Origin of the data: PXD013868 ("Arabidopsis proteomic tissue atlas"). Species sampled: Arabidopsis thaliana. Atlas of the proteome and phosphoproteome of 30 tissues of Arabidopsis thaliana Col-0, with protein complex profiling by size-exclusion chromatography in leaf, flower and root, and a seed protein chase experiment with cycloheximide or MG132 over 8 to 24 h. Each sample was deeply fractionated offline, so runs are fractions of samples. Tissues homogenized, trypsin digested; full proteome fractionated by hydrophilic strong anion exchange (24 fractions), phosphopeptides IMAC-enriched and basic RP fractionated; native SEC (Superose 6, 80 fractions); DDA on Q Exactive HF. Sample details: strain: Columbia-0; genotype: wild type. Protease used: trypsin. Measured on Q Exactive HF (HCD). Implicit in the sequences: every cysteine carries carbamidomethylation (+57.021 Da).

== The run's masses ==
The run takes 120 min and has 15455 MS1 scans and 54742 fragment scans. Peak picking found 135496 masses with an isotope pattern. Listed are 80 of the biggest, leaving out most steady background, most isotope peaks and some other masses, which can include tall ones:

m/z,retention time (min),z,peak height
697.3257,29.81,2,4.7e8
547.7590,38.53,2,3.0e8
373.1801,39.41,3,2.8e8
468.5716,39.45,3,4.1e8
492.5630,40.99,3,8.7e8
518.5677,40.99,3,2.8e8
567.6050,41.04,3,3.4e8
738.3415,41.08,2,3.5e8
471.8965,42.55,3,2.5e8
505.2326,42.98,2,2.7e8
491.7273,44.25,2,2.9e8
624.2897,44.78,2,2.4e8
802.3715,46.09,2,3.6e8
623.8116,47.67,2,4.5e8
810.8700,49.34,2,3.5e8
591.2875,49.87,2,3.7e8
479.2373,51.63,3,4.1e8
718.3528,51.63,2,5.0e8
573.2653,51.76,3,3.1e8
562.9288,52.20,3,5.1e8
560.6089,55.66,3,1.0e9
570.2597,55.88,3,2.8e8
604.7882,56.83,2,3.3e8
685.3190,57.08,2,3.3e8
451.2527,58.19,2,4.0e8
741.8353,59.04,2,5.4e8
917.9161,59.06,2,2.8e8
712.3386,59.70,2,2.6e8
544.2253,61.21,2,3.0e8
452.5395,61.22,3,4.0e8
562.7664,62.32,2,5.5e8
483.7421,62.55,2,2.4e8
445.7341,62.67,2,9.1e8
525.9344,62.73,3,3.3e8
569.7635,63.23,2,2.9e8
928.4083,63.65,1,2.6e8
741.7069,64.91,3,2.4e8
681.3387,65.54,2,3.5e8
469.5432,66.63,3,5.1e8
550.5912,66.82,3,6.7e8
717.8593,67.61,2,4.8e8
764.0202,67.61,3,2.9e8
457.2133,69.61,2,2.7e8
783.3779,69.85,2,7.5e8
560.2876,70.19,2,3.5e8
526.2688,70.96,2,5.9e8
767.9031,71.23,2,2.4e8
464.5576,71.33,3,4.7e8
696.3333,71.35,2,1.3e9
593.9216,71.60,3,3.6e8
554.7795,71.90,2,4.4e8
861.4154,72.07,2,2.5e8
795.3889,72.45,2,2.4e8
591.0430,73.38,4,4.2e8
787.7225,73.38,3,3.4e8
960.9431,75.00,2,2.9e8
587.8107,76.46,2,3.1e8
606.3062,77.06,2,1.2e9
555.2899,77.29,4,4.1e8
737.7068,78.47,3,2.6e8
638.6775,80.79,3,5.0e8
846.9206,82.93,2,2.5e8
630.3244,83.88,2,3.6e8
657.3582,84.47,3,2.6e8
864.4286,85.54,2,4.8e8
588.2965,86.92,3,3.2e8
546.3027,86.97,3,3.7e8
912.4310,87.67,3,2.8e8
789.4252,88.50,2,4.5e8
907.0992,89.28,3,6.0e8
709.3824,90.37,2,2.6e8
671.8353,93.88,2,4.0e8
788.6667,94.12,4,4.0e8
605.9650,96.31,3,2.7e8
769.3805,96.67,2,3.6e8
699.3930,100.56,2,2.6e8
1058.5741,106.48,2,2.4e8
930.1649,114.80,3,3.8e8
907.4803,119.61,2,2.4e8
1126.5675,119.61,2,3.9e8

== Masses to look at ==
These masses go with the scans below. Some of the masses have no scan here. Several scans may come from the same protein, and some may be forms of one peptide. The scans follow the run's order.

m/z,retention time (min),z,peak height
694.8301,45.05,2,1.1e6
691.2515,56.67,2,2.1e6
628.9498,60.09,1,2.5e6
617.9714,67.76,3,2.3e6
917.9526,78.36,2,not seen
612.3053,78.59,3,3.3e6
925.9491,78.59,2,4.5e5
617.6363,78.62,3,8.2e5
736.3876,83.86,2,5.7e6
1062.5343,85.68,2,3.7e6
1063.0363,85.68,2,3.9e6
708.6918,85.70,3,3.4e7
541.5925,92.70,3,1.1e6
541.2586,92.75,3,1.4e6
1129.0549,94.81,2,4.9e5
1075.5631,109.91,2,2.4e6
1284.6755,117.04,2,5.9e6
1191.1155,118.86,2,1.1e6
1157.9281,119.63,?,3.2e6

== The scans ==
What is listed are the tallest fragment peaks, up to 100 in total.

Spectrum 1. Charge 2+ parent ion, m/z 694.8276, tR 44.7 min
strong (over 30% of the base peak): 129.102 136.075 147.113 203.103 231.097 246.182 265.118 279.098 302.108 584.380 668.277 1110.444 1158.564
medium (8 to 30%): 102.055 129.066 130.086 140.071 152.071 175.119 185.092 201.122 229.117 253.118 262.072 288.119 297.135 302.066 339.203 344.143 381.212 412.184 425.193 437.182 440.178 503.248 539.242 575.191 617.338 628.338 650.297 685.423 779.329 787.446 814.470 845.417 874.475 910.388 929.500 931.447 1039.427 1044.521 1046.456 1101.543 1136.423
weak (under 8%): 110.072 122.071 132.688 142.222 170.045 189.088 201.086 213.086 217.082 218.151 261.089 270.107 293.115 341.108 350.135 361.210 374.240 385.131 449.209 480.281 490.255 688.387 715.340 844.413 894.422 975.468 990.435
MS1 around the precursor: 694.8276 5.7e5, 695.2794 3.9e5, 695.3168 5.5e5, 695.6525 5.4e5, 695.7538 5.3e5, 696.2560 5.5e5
Peptide candidates:
1) TEGGDDETPLQVK 0.99
Annotated peaks:
* 102.055 = Imm-E
* 129.102 = y1-H2O
* 130.086 = y1-NH3
* 147.113 = y1
* 203.103 = a2
* 213.086 = b2-H2O
* 231.097 = b2
* 246.182 = y2
* 270.107 = b3-H2O
* 288.119 = b3
* 339.203 = internal PLQ
* 374.240 = y3
* 575.191 = b6
* 584.380 = y5
* 685.423 = y6
* 814.470 = y7
* 929.500 = y8
* 1044.521 = y9
* 1101.543 = y10
* 1158.564 = y11

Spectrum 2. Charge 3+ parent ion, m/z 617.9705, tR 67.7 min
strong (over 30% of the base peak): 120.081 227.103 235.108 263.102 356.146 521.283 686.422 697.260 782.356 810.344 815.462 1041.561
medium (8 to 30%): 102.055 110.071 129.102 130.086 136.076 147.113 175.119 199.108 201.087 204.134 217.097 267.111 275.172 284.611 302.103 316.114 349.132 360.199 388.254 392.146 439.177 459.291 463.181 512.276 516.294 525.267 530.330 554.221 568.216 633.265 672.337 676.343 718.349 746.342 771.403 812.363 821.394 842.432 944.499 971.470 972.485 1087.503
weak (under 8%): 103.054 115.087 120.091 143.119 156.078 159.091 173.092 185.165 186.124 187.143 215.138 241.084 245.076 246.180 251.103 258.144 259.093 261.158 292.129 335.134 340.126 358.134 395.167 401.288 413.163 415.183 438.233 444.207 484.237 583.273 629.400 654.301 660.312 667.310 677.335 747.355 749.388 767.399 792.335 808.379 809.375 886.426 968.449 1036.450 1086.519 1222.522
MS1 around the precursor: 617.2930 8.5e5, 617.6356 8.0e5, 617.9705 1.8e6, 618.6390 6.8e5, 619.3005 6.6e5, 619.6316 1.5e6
Peptide candidates:
1) HGPM(+15.99)EEIPEEGVAALAGK isolated at M+1 0.98
Annotated peaks:
* 102.055 = Imm-E
* 110.071 = Imm-H
* 129.102 = y1-H2O
* 130.086 = y1-NH3
* 147.113 = y1
* 186.124 = y2-H2O
* 199.108 = internal PE-CO
* 204.134 = y2
* 227.103 = internal PE
* 241.084 = internal EE-H2O
* 258.144 = y3-NH3
* 259.093 = internal EE
* 275.172 = y3
* 284.611 = b5²⁺
* 316.114 = internal EEG
* 340.126 = b6-H2O²⁺
* 349.132 = b6²⁺
* 356.146 = internal PEE
* 388.254 = y4
* 415.183 = internal EEGV
* 439.177 = b4
* 459.291 = y5
* 512.276 = y11-H2O²⁺
* 521.283 = y11²⁺
* 530.330 = y6
* 568.216 = b5
* 583.273 = internal PEEGVA
* 629.400 = y7
* 633.265 = b6-CH4SO
* 686.422 = y8
* 697.260 = b6
* 746.342 = b7-CH4SO
* 792.335 = b7-H2O
* 810.344 = b7
* 815.462 = y9
* 944.499 = y10
* 1036.450 = b9
* 1041.561 = y11
* 1222.522 = b11

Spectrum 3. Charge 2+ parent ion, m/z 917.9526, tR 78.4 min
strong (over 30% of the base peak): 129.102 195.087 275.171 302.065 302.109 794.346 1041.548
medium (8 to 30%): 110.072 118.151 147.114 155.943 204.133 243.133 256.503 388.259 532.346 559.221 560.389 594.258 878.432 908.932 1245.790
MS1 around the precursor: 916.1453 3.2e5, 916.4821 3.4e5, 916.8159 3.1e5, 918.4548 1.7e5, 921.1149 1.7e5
Peptide candidates:
1) HGPMEEIPEEGVAALAGK 0.90
Annotated peaks:
* 110.072 = Imm-H
* 129.102 = y1-H2O
* 147.114 = y1
* 195.087 = b2
* 204.133 = y2
* 243.133 = internal EI
* 275.171 = y3
* 388.259 = y4
* 794.346 = b7
* 908.932 = parent-H2O²⁺
* 1041.548 = y11

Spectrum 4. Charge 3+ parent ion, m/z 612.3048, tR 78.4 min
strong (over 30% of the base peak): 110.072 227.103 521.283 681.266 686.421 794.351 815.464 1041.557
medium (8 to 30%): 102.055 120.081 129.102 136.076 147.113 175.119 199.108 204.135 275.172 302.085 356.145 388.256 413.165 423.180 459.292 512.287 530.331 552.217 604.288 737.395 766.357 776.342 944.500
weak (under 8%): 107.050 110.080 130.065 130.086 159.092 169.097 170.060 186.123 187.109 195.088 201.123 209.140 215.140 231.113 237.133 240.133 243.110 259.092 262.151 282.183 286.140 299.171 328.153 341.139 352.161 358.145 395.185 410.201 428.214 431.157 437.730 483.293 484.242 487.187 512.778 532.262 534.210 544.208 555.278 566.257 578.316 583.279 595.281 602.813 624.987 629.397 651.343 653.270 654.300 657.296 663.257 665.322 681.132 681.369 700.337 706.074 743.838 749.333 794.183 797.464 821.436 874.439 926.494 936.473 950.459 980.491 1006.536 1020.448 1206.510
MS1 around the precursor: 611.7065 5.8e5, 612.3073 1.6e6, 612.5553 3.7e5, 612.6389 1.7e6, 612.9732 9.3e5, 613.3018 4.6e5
Same neutral mass as scan 3, at another charge and at about the same time. The peaks in common include scan 3's b2, b7, y1, y2, y3, y4 and y11.
Peptide candidates:
1) HGPMEEIPEEGVAALAGK 0.99
Annotated peaks:
* 102.055 = Imm-E
* 110.072 = Imm-H
* 129.102 = y1-H2O
* 130.086 = y1-NH3
* 147.113 = y1
* 186.123 = y2-H2O
* 187.109 = y2-NH3
* 195.088 = b2
* 199.108 = internal PE-CO
* 204.135 = y2
* 227.103 = internal PE
* 259.092 = internal EE
* 275.172 = y3
* 286.140 = internal EGV
* 299.171 = internal GVAA
* 341.139 = b6²⁺
* 356.145 = internal PEE
* 358.145 = internal PME
* 388.256 = y4
* 395.185 = a4
* 413.165 = internal PEEG
* 423.180 = b4
* 459.292 = y5
* 487.187 = internal PMEE
* 521.283 = y11²⁺
* 530.331 = y6
* 534.210 = b5-H2O
* 629.397 = y7
* 653.270 = a6
* 663.257 = b6-H2O
* 681.266 = b6
* 686.421 = y8
* 766.357 = a7
* 776.342 = b7-H2O
* 794.351 = b7
* 815.464 = y9
* 926.494 = y10-H2O
* 944.500 = y10
* 1020.448 = b9
* 1041.557 = y11
* 1206.510 = b11

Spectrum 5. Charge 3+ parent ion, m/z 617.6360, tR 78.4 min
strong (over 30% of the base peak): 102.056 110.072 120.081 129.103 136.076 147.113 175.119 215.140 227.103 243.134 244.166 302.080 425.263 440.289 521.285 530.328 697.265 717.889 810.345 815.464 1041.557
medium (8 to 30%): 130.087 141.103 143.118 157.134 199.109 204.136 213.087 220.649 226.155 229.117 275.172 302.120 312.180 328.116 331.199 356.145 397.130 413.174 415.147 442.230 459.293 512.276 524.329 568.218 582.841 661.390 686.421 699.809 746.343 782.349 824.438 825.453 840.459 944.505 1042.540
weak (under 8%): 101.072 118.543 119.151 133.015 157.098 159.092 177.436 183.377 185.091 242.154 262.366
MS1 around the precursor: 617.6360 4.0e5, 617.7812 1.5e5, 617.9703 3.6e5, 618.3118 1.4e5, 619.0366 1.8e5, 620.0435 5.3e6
Against scan 4, this peptide measures about 15.99 Da heavier. Shared peaks include scan 4's y3, y5, y6, y8, y9, y10, y11 and y11²⁺. Moved by the same mass: scan 4's b6 to 697.265, b7 to 810.345.
Peptide candidates:
1) HGPM(+15.99)EEIPEEGVAALAGK 0.99
Annotated peaks:
* 102.056 = Imm-E
* 110.072 = Imm-H
* 129.103 = y1-H2O
* 130.087 = y1-NH3
* 147.113 = y1
* 204.136 = y2
* 275.172 = y3
* 302.120 = internal GPM(+15.99)
* 356.145 = internal PEE
* 459.293 = y5
* 512.276 = y11-H2O²⁺
* 521.285 = y11²⁺
* 530.328 = y6
* 568.218 = b5
* 686.421 = y8
* 697.265 = b6
* 746.343 = b7-CH4SO
* 782.349 = a7
* 810.345 = b7
* 815.464 = y9
* 944.505 = y10
* 1041.557 = y11

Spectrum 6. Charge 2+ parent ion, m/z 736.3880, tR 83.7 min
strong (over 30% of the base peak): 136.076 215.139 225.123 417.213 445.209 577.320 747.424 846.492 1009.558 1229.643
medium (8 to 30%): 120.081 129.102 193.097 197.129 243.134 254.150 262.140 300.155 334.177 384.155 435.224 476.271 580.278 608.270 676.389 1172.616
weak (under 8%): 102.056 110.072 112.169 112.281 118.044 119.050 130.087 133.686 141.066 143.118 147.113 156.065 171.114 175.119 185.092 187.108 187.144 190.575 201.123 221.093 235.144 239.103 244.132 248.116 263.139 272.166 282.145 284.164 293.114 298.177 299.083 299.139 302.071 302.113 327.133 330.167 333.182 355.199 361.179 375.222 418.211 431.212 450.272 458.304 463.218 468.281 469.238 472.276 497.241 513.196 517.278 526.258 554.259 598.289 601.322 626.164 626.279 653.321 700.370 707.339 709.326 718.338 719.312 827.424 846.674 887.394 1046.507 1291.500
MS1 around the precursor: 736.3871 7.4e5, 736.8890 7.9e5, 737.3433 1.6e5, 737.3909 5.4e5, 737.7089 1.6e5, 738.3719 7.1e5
Peptide candidates:
1) ELGYYVAVTTLDK 0.99
Annotated peaks:
* 102.056 = a1
* 129.102 = y1-H2O
* 130.087 = y1-NH3
* 136.076 = Imm-Y
* 143.118 = internal LG-CO
* 147.113 = y1
* 171.114 = internal LG
* 193.097 = internal GY-CO
* 201.123 = internal VT
* 215.139 = a2
* 221.093 = internal GY
* 225.123 = b2-H2O
* 235.144 = internal YV-CO
* 243.134 = b2
* 244.132 = y2-H2O
* 262.140 = y2
* 263.139 = internal YV
* 282.145 = b3-H2O
* 299.139 = internal YY-CO
* 300.155 = b3
* 327.133 = internal YY
* 330.167 = internal TLD
* 334.177 = internal LGY
* 375.222 = y3
* 384.155 = internal GYY
* 431.212 = internal TTLD
* 435.224 = a4
* 445.209 = b4-H2O
* 463.218 = b4
* 476.271 = y4
* 497.241 = internal LGYY
* 577.320 = y5
* 598.289 = a5
* 608.270 = b5-H2O
* 626.279 = b5
* 676.389 = y6
* 707.339 = b6-H2O
* 747.424 = y7
* 846.492 = y8
* 1009.558 = y9
* 1172.616 = y10
* 1229.643 = y11

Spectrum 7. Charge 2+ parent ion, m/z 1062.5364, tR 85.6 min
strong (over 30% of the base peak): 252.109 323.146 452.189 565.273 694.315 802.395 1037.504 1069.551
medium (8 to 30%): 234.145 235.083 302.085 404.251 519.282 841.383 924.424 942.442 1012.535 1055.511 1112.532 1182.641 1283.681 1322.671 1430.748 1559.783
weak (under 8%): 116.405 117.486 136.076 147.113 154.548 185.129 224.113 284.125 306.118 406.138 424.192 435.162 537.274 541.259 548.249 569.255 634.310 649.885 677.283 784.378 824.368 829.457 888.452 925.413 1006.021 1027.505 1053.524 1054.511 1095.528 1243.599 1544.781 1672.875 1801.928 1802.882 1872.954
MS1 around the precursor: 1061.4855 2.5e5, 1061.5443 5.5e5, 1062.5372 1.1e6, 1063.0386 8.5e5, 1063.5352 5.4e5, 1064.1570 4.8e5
Peptide candidates:
1) NHAEIEFTIGPIPADDGISK 0.99
Annotated peaks:
* 147.113 = y1
* 224.113 = a2
* 234.145 = y2
* 235.083 = b2-NH3
* 252.109 = b2
* 284.125 = internal PAD
* 306.118 = b3-NH3
* 323.146 = b3
* 404.251 = y4
* 424.192 = a4
* 435.162 = b4-NH3
* 452.189 = b4
* 519.282 = y5
* 537.274 = a5
* 548.249 = b5-NH3
* 565.273 = b5
* 569.255 = internal PADDGI
* 634.310 = y6
* 677.283 = b6-NH3
* 694.315 = b6
* 784.378 = y8-H2O
* 802.395 = y8
* 841.383 = b7
* 924.424 = b8-H2O
* 925.413 = b8-NH3
* 1012.535 = y10
* 1037.504 = b9-H2O
* 1053.524 = parent-H2O²⁺
* 1055.511 = b9
* 1069.551 = y11
* 1112.532 = b10
* 1182.641 = y12
* 1283.681 = y13
* 1322.671 = b12
* 1430.748 = y14
* 1559.783 = y15
* 1672.875 = y16
* 1801.928 = y17
* 1872.954 = y18

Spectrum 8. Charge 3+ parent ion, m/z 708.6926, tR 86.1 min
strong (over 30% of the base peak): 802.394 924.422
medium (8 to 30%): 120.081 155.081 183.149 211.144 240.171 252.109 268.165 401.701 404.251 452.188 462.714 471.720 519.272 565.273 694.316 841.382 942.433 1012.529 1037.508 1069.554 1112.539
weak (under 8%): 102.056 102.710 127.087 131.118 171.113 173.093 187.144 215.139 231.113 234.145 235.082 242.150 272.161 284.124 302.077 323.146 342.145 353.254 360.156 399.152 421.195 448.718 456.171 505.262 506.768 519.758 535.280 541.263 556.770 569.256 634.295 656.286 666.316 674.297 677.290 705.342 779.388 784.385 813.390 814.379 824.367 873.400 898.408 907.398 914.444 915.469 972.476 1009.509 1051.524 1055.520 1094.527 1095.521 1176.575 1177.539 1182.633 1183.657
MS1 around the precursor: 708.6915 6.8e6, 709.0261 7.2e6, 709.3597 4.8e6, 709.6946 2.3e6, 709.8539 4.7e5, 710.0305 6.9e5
Same neutral mass as scan 7, at another charge and at about the same time. Recurring here: scan 7's b10, y2, y4, y5, y8, y10, y11 and y12.
Peptide candidates:
1) NHAEIEFTIGPIPADDGISK 0.99
Annotated peaks:
* 102.056 = Imm-E
* 120.081 = Imm-F
* 127.087 = internal GP-CO
* 155.081 = internal GP
* 171.113 = internal IG
* 183.149 = internal PI-CO
* 187.144 = internal TI-CO
* 211.144 = internal PI
* 215.139 = internal TI
* 234.145 = y2
* 235.082 = b2-NH3
* 252.109 = b2
* 268.165 = internal IGP
* 272.161 = internal TIG
* 284.124 = internal PAD
* 323.146 = b3
* 399.152 = internal PADD
* 401.701 = y8²⁺
* 404.251 = y4
* 421.195 = b7²⁺
* 452.188 = b4
* 456.171 = internal PADDG
* 462.714 = b8-H2O²⁺
* 471.720 = b8²⁺
* 506.768 = y10²⁺
* 519.272 = y5
* 535.280 = y11²⁺
* 556.770 = b10²⁺
* 565.273 = b5
* 569.256 = internal PADDGI
* 666.316 = a6
* 677.290 = b6-NH3
* 694.316 = b6
* 705.342 = y7
* 784.385 = y8-H2O
* 802.394 = y8
* 813.390 = a7
* 824.367 = b7-NH3
* 841.382 = b7
* 915.469 = y9
* 924.422 = b8-H2O
* 942.433 = b8
* 1012.529 = y10
* 1037.508 = b9-H2O
* 1055.520 = b9
* 1069.554 = y11
* 1094.527 = b10-H2O
* 1095.521 = b10-NH3
* 1112.539 = b10
* 1182.633 = y12

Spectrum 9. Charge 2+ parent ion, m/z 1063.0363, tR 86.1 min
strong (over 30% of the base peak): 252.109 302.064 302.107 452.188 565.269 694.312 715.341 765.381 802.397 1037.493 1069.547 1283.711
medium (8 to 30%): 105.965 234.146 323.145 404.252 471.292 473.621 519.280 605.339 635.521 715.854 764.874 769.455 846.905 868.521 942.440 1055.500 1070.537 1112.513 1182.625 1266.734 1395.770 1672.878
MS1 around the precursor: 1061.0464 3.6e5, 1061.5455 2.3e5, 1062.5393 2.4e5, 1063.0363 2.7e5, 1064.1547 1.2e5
Peptide candidates:
1) NHAEIEFTIGPIPADDGISK isolated at M+1 0.99
Annotated peaks:
* 234.146 = y2
* 252.109 = b2
* 323.145 = b3
* 404.252 = y4
* 452.188 = b4
* 519.280 = y5
* 565.269 = b5
* 694.312 = b6
* 802.397 = y8
* 942.440 = b8
* 1037.493 = b9-H2O
* 1055.500 = b9
* 1069.547 = y11
* 1182.625 = y12
* 1672.878 = y16

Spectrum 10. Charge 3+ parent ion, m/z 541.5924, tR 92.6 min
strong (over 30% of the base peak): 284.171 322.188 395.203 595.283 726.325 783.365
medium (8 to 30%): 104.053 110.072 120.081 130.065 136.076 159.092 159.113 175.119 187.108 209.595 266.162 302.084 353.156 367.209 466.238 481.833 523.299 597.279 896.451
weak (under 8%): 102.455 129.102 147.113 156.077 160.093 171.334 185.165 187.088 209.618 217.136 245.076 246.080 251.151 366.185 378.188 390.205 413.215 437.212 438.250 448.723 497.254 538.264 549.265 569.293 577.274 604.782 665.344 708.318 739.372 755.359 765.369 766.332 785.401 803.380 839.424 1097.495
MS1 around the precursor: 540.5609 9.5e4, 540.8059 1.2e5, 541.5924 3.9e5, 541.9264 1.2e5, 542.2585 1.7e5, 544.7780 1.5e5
Peptide candidates:
1) TNHIMWLMGTDFR isolated at M+1 0.99
Annotated peaks:
* 104.053 = Imm-M
* 110.072 = Imm-H
* 120.081 = Imm-F
* 159.092 = Imm-W
* 160.093 = Imm-W iso1
* 175.119 = y1
* 251.151 = internal HI
* 322.188 = y2
* 353.156 = b3
* 437.212 = y3
* 448.723 = b7²⁺
* 466.238 = b4
* 538.264 = y4
* 577.274 = y5-H2O
* 595.283 = y5
* 597.279 = b5
* 708.318 = y6-H2O
* 726.325 = y6
* 766.332 = b6-NH3
* 783.365 = b6
* 839.424 = y7
* 896.451 = b7

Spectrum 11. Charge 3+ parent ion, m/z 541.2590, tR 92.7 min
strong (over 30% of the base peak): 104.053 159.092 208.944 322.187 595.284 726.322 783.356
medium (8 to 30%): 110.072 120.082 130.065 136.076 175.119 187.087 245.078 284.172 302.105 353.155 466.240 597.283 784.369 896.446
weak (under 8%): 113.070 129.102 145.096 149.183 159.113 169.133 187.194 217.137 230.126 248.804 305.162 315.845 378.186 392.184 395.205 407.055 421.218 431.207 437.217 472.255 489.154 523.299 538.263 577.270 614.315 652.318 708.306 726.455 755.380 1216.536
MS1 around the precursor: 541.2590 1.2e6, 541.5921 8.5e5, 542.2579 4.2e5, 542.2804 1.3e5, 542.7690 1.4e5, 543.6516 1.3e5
Peptide candidates:
1) TNHIMWLMGTDFR 0.99
Annotated peaks:
* 104.053 = Imm-M
* 110.072 = Imm-H
* 120.082 = Imm-F
* 159.092 = Imm-W
* 175.119 = y1
* 305.162 = y2-NH3
* 322.187 = y2
* 353.155 = b3
* 392.184 = b6²⁺
* 437.217 = y3
* 466.240 = b4
* 538.263 = y4
* 577.270 = y5-H2O
* 595.284 = y5
* 597.283 = b5
* 708.306 = y6-H2O
* 726.322 = y6
* 783.356 = b6
* 896.446 = b7

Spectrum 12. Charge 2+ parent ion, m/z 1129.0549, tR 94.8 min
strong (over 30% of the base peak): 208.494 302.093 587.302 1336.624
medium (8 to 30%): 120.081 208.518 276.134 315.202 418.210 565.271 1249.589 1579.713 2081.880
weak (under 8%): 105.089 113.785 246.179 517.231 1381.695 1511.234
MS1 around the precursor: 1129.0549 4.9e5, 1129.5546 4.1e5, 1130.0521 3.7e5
Peptide candidates:
1) AAFQFISGVSPSDYTVPEDVK 0.90
Annotated peaks:
* 120.081 = Imm-F
* 246.179 = y2
* 276.134 = internal FQ
* 418.210 = b4
* 565.271 = b5
* 587.302 = y5
* 1249.589 = y11
* 1336.624 = y12

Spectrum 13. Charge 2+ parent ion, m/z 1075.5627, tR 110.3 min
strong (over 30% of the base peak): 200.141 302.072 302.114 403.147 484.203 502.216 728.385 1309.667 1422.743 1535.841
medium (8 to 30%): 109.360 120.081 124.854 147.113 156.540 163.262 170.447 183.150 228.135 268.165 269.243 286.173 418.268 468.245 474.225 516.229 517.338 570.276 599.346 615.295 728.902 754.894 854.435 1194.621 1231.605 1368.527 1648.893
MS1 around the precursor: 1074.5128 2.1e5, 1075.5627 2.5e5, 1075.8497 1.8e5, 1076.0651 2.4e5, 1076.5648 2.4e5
Peptide candidates:
1) ESADVIILDDNFSTIVTVAK 0.90
Annotated peaks:
* 120.081 = Imm-F
* 147.113 = y1
* 200.141 = y2-H2O
* 403.147 = b4
* 418.268 = y4
* 484.203 = b5-H2O
* 502.216 = b5
* 517.338 = y5
* 615.295 = b6
* 728.385 = b7
* 1194.621 = y11
* 1309.667 = y12
* 1422.743 = y13
* 1535.841 = y14
* 1648.893 = y15

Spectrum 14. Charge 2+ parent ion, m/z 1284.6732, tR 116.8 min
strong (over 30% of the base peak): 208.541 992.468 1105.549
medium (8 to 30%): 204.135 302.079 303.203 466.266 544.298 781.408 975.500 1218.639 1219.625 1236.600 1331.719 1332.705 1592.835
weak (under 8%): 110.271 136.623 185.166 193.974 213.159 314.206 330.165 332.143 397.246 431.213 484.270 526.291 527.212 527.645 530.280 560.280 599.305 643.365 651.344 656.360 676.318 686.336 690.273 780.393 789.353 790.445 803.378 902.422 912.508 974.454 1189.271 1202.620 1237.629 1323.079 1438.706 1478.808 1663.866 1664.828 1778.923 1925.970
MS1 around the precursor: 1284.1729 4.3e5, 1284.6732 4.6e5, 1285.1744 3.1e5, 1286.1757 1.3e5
Peptide candidates:
1) LVTTEVFN(+0.98)ANFLILPDENAYVGK 0.70
2) LVTTEVFNANFLILPDENAYVGK isolated at M+1 0.15
Annotated peaks under the best match:
* 185.166 = a2
* 204.135 = y2
* 213.159 = b2
* 303.203 = y3
* 314.206 = b3
* 330.165 = internal TEV
* 332.143 = internal TTE
* 397.246 = b4-H2O
* 431.213 = internal VTTE
* 466.266 = y4
* 526.291 = b5-H2O
* 527.212 = internal PDENA
* 544.298 = b5
* 643.365 = b6
* 651.344 = y6
* 690.273 = internal PDENAY
* 780.393 = y7
* 790.445 = b7
* 974.454 = y9-H2O
* 992.468 = y9
* 1105.549 = y10
* 1218.639 = y11
* 1219.625 = y22-NH3²⁺
* 1237.629 = b11
* 1331.719 = y12
* 1332.705 = b12-H2O
* 1478.808 = y13
* 1592.835 = y14
* 1663.866 = y15
* 1778.923 = y16
* 1925.970 = y17

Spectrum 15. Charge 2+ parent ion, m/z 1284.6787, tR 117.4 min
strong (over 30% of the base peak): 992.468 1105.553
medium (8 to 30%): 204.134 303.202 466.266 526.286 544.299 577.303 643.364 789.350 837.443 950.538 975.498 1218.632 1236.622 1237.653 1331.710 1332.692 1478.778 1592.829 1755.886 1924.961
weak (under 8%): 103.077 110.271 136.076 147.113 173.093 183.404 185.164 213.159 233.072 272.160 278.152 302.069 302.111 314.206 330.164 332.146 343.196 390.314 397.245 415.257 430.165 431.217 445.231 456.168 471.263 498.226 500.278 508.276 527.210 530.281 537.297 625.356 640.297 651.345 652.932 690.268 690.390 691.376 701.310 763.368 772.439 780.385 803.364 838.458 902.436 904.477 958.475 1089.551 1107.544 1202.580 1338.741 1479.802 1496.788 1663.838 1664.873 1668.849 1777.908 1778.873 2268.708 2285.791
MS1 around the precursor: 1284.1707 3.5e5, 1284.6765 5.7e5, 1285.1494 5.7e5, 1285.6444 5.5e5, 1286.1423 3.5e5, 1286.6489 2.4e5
Peptide candidates:
1) LVTTEVFNANFLILPDENAYVGK isolated at M+1 0.99
Annotated peaks:
* 136.076 = Imm-Y
* 147.113 = y1
* 185.164 = a2
* 204.134 = y2
* 213.159 = b2
* 303.202 = y3
* 314.206 = b3
* 330.164 = internal TEV
* 332.146 = internal TTE
* 397.245 = b4-H2O
* 415.257 = b4
* 456.168 = internal PDEN
* 466.266 = y4
* 526.286 = b5-H2O
* 527.210 = internal PDENA
* 537.297 = y5
* 544.299 = b5
* 625.356 = b6-H2O
* 643.364 = b6
* 651.345 = y6
* 690.268 = internal PDENAY
* 763.368 = y7-NH3
* 780.385 = y7
* 904.477 = b8
* 958.475 = b9-NH3
* 975.498 = b9
* 992.468 = y9
* 1089.551 = b10
* 1105.553 = y10
* 1218.632 = y11
* 1236.622 = b11
* 1331.710 = y12
* 1332.692 = b12-NH3
* 1478.778 = y13
* 1592.829 = y14
* 1663.838 = y15
* 1777.908 = y16
* 1924.961 = y17

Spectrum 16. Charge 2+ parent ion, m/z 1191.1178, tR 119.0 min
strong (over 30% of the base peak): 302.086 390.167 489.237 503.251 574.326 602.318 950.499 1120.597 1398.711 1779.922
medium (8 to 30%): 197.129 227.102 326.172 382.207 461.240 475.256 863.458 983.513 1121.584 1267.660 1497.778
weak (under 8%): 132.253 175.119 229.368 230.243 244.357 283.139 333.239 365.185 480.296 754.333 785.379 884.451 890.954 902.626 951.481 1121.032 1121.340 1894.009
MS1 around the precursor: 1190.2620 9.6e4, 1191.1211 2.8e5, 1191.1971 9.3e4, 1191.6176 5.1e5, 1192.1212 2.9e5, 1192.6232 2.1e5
Peptide candidates:
1) VPEYLPNAVMFGLSPSEYVLR 0.99
Annotated peaks:
* 175.119 = y1
* 197.129 = b2
* 227.102 = internal PE
* 283.139 = internal PNA
* 326.172 = b3
* 382.207 = internal PNAV
* 390.167 = internal PEY
* 461.240 = a4
* 489.237 = b4
* 503.251 = internal PEYL
* 574.326 = a5
* 602.318 = b5
* 863.458 = y7
* 884.451 = b8
* 950.499 = y8
* 983.513 = b9
* 1120.597 = y10
* 1267.660 = y11
* 1398.711 = y12
* 1497.778 = y13
* 1779.922 = y16

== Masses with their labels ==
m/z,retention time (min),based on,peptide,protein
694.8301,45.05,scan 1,TEGGDDETPLQVK,ACA2
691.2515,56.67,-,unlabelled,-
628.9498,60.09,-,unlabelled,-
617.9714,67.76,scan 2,HGPM(+15.99)EEIPEEGVAALAGK isolated at M+1,hypothetical protein (A0A7G2EPF5)
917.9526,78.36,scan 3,HGPMEEIPEEGVAALAGK,hypothetical protein (A0A7G2EPF5)
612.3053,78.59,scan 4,HGPMEEIPEEGVAALAGK,hypothetical protein (A0A7G2EPF5)
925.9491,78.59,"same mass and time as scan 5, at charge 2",HGPM(+15.99)EEIPEEGVAALAGK,hypothetical protein (A0A7G2EPF5)
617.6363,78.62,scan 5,HGPM(+15.99)EEIPEEGVAALAGK,hypothetical protein (A0A7G2EPF5)
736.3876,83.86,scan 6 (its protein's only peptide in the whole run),ELGYYVAVTTLDK,NRPE7 (rests on one peptide)
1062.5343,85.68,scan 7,NHAEIEFTIGPIPADDGISK,At3g26720
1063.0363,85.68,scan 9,NHAEIEFTIGPIPADDGISK isolated at M+1,At3g26720
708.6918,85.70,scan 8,NHAEIEFTIGPIPADDGISK,At3g26720
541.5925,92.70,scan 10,TNHIMWLMGTDFR isolated at M+1,At3g26720
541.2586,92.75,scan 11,TNHIMWLMGTDFR,At3g26720
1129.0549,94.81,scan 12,AAFQFISGVSPSDYTVPEDVK,ACA2
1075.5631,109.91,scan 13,ESADVIILDDNFSTIVTVAK,ACA2 (or a close relative)
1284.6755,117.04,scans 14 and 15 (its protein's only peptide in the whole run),LVTTEVFNANFLILPDENAYVGK isolated at M+1,SAE1B-1 (rests on one peptide)
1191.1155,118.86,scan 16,VPEYLPNAVMFGLSPSEYVLR,hypothetical protein (A0A7G2EPF5)
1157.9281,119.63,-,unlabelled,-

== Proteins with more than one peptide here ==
- Scans 1, 12 and 13: 3 peptides of Calcium-transporting ATPase 2, plasma membrane-type (ACA2, O81108). These scans cover residues 70-90, 335-347 and 782-801 of its 1014 residues. 1 of the peptides could also come from a close relative.
- Scans 2, 3, 4, 5 and 16: 2 peptides of hypothetical protein (AT9943_LOCUS11677, A0A7G2EPF5). These scans cover residues 305-322 and 360-380 of its 1062 residues.
- Scans 7, 8, 9, 10 and 11: 2 peptides of Alpha-mannosidase At3g26720 (At3g26720, P94078). These scans cover residues 282-294 and 698-717 of its 1019 residues.